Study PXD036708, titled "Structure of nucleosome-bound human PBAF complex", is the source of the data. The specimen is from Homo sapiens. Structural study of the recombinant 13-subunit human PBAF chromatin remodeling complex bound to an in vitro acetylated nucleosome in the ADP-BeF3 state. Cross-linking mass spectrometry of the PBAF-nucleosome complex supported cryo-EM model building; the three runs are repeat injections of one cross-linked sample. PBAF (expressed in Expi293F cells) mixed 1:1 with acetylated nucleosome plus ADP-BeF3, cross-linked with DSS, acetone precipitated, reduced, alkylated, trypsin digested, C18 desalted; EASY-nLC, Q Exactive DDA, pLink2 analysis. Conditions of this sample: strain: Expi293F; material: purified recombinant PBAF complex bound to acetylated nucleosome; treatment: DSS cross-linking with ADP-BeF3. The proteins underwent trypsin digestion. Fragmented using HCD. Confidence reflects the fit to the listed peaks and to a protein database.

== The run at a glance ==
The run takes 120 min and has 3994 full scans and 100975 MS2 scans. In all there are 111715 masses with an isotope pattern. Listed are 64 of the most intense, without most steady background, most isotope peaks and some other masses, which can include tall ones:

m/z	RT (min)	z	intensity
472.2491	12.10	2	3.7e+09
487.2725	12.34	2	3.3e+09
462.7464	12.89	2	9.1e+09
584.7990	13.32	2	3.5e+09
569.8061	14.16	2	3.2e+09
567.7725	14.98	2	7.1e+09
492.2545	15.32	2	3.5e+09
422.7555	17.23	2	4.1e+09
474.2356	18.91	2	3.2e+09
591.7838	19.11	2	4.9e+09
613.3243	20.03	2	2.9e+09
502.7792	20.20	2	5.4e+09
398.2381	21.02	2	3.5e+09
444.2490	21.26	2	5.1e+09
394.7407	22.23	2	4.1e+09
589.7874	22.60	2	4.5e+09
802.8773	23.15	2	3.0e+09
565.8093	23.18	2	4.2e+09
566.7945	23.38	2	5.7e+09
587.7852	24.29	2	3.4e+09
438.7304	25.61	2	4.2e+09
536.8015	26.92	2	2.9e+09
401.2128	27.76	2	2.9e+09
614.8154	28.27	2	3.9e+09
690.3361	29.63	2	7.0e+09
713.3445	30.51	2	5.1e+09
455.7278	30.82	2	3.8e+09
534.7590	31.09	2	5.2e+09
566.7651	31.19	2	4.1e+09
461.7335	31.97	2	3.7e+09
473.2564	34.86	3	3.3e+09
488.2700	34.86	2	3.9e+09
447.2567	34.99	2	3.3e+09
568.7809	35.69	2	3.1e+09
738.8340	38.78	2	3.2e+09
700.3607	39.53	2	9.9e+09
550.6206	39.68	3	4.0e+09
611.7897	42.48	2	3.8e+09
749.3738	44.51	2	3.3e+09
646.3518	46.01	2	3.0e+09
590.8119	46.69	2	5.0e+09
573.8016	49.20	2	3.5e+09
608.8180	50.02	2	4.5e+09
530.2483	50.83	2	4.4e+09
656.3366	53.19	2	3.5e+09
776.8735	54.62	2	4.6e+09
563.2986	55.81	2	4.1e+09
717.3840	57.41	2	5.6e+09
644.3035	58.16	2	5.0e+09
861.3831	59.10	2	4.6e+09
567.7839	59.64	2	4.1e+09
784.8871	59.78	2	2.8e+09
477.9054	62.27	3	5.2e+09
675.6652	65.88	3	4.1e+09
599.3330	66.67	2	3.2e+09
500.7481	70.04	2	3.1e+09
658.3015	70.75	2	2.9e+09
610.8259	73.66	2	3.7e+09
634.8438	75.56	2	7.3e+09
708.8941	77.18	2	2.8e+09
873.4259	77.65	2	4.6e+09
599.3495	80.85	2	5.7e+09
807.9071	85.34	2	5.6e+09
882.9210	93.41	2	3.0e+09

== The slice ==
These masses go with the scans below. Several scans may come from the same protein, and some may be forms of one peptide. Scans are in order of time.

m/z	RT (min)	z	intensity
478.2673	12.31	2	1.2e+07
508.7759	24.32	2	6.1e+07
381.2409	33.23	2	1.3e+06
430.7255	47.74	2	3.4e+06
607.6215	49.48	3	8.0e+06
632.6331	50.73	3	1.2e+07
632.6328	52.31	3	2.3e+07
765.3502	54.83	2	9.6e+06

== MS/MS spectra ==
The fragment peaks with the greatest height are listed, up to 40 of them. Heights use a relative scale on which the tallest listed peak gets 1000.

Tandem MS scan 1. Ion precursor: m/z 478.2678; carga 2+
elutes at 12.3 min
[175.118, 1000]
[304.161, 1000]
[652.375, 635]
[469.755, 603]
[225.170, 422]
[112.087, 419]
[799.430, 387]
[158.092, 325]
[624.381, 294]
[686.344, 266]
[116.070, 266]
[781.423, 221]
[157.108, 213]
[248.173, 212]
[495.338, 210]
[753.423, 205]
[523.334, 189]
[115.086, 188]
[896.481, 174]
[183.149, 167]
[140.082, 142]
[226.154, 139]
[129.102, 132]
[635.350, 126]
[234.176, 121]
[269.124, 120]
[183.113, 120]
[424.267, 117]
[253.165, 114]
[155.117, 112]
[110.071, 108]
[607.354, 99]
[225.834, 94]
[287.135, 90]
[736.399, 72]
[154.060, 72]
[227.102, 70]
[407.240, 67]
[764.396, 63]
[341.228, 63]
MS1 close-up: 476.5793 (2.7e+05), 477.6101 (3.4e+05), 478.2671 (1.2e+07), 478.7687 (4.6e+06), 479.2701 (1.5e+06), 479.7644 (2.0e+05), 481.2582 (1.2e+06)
Assigned peaks: 175.118 [y1] | 304.161 [y2] | 686.344 [y6] | 799.430 [y7] | 341.228 [b3] | 424.267 [b4] | 523.334 [b5] | 652.375 [b6] | 781.423 [b7] | 157.108 [y1-H2O] | 158.092 [y1-NH3] | 287.135 [y2-NH3] | 253.165 [b2-NH3] | 407.240 [b4-NH3] | 635.350 [b6-NH3] | 764.396 [b7-NH3] | 495.338 [a5] | 624.381 [a6] | 753.423 [a7] | 469.755 [parent-NH3++] | 155.117 [int T[Dehydrated]V-CO] | 183.113 [int T[Dehydrated]V] | 112.087 [imm R-NH3]
Rank 1: RLAT[Dehydrated]VEER
Match confidence: 90%
Next best: nothing close
Source protein: SWI/SNF-related matrix-associated actin-dependent regulator of chromatin subfamily B member 1 (SMARCB1, Q12824)

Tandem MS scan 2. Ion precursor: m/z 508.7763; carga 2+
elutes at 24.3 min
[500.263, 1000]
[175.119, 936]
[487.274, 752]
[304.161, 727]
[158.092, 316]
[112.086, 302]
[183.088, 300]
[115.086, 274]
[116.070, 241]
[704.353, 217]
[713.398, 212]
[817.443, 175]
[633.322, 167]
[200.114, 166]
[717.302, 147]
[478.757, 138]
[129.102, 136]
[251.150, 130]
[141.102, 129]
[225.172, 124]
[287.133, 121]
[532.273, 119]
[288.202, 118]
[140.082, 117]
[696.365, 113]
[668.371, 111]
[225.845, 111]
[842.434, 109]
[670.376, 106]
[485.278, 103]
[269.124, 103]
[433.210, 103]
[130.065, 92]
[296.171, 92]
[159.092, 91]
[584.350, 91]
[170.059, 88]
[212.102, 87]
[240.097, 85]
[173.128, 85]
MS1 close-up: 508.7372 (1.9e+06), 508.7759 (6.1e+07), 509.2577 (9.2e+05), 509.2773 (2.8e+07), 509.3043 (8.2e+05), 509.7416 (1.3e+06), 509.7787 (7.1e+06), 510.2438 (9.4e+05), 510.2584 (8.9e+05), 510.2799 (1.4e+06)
Compared with scan 1, this peptide measures about 61.02 Da heavier. Recurring here: that scan's y1 and y2. Moved by the same mass: scan 1's b4 to 485.278, b5 to 584.350, b6 to 713.398, b7 to 842.434.
Assigned peaks: 175.119 [y1] | 304.161 [y2] | 433.210 [y3] | 532.273 [y4] | 633.322 [y5] | 704.353 [y6] | 817.443 [y7] | 200.114 [b1] | 485.278 [b4] | 584.350 [b5] | 713.398 [b6] | 842.434 [b7] | 158.092 [y1-NH3] | 287.133 [y2-NH3] | 296.171 [b2-NH3] | 696.365 [b6-NH3] | 500.263 [parent-NH3++] | 112.086 [imm R-NH3]
Rank 1: [Carbamyl]-RLATVEER
Match confidence: 90%
Next best: nothing close
Source protein: SWI/SNF-related matrix-associated actin-dependent regulator of chromatin subfamily B member 1 (SMARCB1, Q12824)

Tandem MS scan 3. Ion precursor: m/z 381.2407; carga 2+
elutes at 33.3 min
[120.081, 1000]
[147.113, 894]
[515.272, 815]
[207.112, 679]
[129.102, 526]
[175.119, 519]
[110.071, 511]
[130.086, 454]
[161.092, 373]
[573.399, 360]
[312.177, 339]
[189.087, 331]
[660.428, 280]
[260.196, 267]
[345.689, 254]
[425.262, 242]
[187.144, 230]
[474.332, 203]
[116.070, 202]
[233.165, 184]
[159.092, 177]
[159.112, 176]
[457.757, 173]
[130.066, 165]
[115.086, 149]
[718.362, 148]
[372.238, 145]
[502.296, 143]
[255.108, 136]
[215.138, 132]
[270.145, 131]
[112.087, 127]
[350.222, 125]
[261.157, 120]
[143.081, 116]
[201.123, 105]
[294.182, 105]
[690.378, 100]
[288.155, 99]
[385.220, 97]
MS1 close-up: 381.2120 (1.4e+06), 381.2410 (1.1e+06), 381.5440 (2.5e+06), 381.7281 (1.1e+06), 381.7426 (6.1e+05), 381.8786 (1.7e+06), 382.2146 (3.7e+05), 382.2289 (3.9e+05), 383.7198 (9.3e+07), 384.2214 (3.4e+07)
Assigned peaks: 147.113 [y1] | 260.196 [y2] | 474.332 [y4] | 573.399 [y5] | 660.428 [y6] | 189.087 [b2] | 288.155 [b3] | 129.102 [y1-H2O] | 130.086 [y1-NH3] | 270.145 [b3-H2O] | 161.092 [a2] | 372.238 [parent-H2O++]
Rank 1: TSVTLLK
Match confidence: 98%
Next best: nothing close
Source protein: SWI/SNF-related matrix-associated actin-dependent regulator of chromatin subfamily B member 1 (SMARCB1, Q12824) (or a close relative)

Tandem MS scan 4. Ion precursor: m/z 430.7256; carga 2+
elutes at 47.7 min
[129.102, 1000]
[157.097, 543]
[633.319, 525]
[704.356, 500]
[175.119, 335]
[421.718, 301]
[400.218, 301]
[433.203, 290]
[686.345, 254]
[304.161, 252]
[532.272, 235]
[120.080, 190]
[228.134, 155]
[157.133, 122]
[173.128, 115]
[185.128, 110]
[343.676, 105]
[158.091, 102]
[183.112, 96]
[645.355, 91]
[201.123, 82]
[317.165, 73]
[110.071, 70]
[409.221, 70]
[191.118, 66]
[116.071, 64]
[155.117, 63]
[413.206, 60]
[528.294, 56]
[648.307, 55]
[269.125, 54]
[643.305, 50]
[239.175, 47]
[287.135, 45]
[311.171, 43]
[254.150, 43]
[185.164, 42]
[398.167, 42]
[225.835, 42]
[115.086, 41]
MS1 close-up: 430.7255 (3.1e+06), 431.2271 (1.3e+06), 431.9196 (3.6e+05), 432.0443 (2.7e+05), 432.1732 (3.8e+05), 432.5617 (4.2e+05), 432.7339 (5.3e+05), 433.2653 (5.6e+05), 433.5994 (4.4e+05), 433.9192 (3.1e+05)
Against scan 2, this peptide measures about 156.10 Da lighter. The peaks in common include that scan's y1, y2, y3, y4, y5 and y6.
Assigned peaks: 175.119 [y1] | 304.161 [y2] | 433.203 [y3] | 532.272 [y4] | 633.319 [y5] | 317.165 [y5++] | 704.356 [y6] | 157.097 [b1] | 228.134 [b2] | 158.091 [y1-NH3] | 287.135 [y2-NH3] | 343.676 [y6-H2O++] | 311.171 [b3-H2O] | 129.102 [a1] | 421.718 [parent-H2O++] | 173.128 [int TV-CO] | 183.112 [int TV-H2O] | 201.123 [int TV]
Rank 1: [Carbamyl]-LATVEER
Match confidence: 85%
Next best: nothing close
Source protein: SWI/SNF-related matrix-associated actin-dependent regulator of chromatin subfamily B member 1 (SMARCB1, Q12824)

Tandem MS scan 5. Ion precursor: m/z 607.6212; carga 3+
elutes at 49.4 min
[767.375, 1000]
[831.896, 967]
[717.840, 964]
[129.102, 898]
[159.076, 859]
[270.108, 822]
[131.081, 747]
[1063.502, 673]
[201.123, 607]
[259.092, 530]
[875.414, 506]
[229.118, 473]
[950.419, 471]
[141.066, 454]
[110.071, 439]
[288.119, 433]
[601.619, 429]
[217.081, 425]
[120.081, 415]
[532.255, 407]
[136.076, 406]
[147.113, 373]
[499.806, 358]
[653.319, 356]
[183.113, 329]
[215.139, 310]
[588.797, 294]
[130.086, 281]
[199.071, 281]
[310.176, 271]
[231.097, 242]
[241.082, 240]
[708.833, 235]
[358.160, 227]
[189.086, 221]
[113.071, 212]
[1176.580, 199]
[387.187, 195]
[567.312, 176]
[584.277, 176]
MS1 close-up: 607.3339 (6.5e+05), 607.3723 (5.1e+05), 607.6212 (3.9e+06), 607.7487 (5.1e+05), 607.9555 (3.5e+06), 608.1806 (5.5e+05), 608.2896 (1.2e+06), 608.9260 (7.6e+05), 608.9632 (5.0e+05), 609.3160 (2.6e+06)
Assigned peaks: 147.113 [y1] | 310.176 [y2] | 567.312 [y4] | 950.419 [y8] | 1063.502 [y9] | 532.255 [y9++] | 1176.580 [y10] | 588.797 [y10++] | 653.319 [y11++] | 717.840 [y12++] | 767.375 [y13++] | 831.896 [y14++] | 875.414 [y15++] | 159.076 [b2] | 288.119 [b3] | 387.187 [b4] | 129.102 [y1-H2O] | 130.086 [y1-NH3] | 708.833 [y12-H2O++] | 141.066 [b2-H2O] | 270.108 [b3-H2O] | 131.081 [a2] | 601.619 [parent-H2O+++] | 189.086 [int SE-CO] | 199.071 [int SE-H2O] | 201.123 [int EV-CO] | 217.081 [int SE] | 229.118 [int EV] | 231.097 [int EE-CO] | 241.082 [int EE-H2O] | 259.092 [int EE] | 358.160 [int EVE] | 136.076 [imm Y]
Rank 1: ASEVEEILD[Dehydrated]GNDEKYK
Match confidence: 45%
Next best: ASEVEEILDGND[Dehydrated]EKYK, probability 45%
The fragments leave the site open.
Source protein: SWI/SNF-related matrix-associated actin-dependent regulator of chromatin subfamily B member 1 (SMARCB1, Q12824)

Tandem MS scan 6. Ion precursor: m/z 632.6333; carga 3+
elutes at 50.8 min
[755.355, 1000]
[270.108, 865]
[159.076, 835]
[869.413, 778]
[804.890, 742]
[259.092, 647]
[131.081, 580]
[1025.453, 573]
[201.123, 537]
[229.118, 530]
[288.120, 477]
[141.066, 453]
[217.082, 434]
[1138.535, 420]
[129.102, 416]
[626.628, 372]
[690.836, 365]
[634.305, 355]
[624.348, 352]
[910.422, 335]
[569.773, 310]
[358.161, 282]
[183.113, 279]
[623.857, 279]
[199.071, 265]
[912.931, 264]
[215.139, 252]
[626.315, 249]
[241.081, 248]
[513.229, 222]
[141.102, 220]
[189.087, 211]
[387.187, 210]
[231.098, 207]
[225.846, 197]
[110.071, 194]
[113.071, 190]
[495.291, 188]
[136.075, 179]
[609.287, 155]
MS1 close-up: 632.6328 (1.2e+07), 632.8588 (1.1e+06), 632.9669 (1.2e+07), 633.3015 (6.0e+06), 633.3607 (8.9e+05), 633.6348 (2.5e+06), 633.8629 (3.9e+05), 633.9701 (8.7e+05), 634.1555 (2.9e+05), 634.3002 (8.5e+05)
Assigned peaks: 495.291 [y3] | 910.422 [y7] | 1025.453 [y8] | 513.229 [y8++] | 1138.535 [y9] | 569.773 [y9++] | 626.315 [y10++] | 690.836 [y11++] | 755.355 [y12++] | 804.890 [y13++] | 869.413 [y14++] | 912.931 [y15++] | 159.076 [b2] | 288.120 [b3] | 387.187 [b4] | 129.102 [y1-H2O] | 141.066 [b2-H2O] | 270.108 [b3-H2O] | 131.081 [a2] | 626.628 [parent-H2O+++] | 189.087 [int SE-CO] | 199.071 [int SE-H2O] | 201.123 [int EV-CO] | 217.082 [int SE] | 229.118 [int EV] | 231.098 [int EE-CO] | 241.081 [int EE-H2O] | 259.092 [int EE] | 358.161 [int EVE] | 136.075 [imm Y]
Rank 1: ASEVEEILDGNDEK[Carbamidomethyl]YK
Match confidence: 70%
Next best: nothing close
Source protein: SWI/SNF-related matrix-associated actin-dependent regulator of chromatin subfamily B member 1 (SMARCB1, Q12824), if the peptide is right

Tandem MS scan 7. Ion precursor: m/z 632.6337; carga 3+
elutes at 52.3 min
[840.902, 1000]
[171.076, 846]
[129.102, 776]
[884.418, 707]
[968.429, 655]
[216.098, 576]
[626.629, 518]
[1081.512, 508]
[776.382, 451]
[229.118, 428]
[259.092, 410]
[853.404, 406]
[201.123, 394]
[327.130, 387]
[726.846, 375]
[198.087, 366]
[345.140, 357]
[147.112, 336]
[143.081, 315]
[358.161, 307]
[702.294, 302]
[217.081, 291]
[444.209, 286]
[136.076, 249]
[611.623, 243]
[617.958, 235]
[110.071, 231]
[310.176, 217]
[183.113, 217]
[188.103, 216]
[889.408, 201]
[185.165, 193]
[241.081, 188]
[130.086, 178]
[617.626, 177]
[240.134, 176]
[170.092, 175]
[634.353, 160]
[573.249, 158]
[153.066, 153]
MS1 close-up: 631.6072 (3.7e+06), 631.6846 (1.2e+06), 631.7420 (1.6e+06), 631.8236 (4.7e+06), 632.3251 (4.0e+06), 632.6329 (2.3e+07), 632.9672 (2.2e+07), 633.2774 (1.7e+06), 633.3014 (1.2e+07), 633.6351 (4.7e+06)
Assigned peaks: 147.112 [y1] | 310.176 [y2] | 853.404 [y7] | 968.429 [y8] | 1081.512 [y9] | 726.846 [y12++] | 776.382 [y13++] | 840.902 [y14++] | 884.418 [y15++] | 216.098 [b2] | 345.140 [b3] | 444.209 [b4] | 573.249 [b5] | 702.294 [b6] | 129.102 [y1-H2O] | 130.086 [y1-NH3] | 198.087 [b2-H2O] | 327.130 [b3-H2O] | 188.103 [a2] | 626.629 [parent-H2O+++] | 201.123 [int EV-CO] | 217.081 [int SE] | 229.118 [int EV] | 241.081 [int EE-H2O] | 259.092 [int EE] | 358.161 [int EVE] | 136.076 [imm Y]
Rank 1: [Carbamidomethyl]-ASEVEEILDGNDEKYK
Match confidence: 90%
Next best: nothing close
Source protein: SWI/SNF-related matrix-associated actin-dependent regulator of chromatin subfamily B member 1 (SMARCB1, Q12824)

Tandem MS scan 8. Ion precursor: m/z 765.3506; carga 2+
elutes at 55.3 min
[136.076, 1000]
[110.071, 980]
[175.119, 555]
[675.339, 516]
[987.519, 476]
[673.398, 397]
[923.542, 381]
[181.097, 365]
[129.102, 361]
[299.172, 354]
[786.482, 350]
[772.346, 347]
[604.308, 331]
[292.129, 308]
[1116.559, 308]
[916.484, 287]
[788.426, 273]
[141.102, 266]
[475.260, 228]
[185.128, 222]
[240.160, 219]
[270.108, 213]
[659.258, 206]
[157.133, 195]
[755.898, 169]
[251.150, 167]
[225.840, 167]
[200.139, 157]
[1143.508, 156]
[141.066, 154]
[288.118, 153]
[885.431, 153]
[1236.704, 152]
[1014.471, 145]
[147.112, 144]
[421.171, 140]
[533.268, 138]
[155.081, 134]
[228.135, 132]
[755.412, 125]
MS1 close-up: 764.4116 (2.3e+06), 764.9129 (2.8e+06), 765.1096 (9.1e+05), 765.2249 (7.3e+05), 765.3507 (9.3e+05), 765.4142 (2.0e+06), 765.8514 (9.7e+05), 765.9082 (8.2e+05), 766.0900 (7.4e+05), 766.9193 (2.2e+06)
Assigned peaks: 147.112 [y1] | 659.258 [y6] | 772.346 [y7] | 885.431 [y8] | 1014.471 [y9] | 1143.508 [y10] | 288.118 [b3] | 129.102 [y1-H2O] | 141.066 [b2-H2O] | 270.108 [b3-H2O]
Rank 1: ASEVEEILD[Dehydrated]GNDEK
Match confidence: 15%
Next best: ASEVEEILDGND[Dehydrated]EK, probability 15%; ASEVEEILDGNDE[Dehydrated]K, probability 10%
The fragments leave the site open.
Source protein: SWI/SNF-related matrix-associated actin-dependent regulator of chromatin subfamily B member 1 (SMARCB1, Q12824), if the peptide is right

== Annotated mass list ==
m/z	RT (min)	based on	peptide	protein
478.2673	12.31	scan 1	RLAT[Dehydrated]VEER	SMARCB1
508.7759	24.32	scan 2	[Carbamyl]-RLATVEER	SMARCB1
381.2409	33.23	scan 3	TSVTLLK	SMARCB1 (or a close relative)
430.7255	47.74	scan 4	[Carbamyl]-LATVEER	SMARCB1
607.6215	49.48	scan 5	ASEVEEILD[Dehydrated]GNDEKYK (site uncertain)	SMARCB1
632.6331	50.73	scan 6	ASEVEEILDGNDEK[Carbamidomethyl]YK (uncertain)	SMARCB1, if the peptide is right
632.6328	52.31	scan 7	[Carbamidomethyl]-ASEVEEILDGNDEKYK	SMARCB1
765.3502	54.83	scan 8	ASEVEEILD[Dehydrated]GNDEK (only a guess)	SMARCB1, if the peptide is right

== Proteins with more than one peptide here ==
- Scans 1, 2, 3, 4, 5 and 7: 4 peptides of SWI/SNF-related matrix-associated actin-dependent regulator of chromatin subfamily B member 1 (SMARCB1, Q12824). These scans cover residues 53-60 and 86-108 of its 385 residues. 1 of the peptides could also come from a close relative. Scans 6 and 8 may belong here too.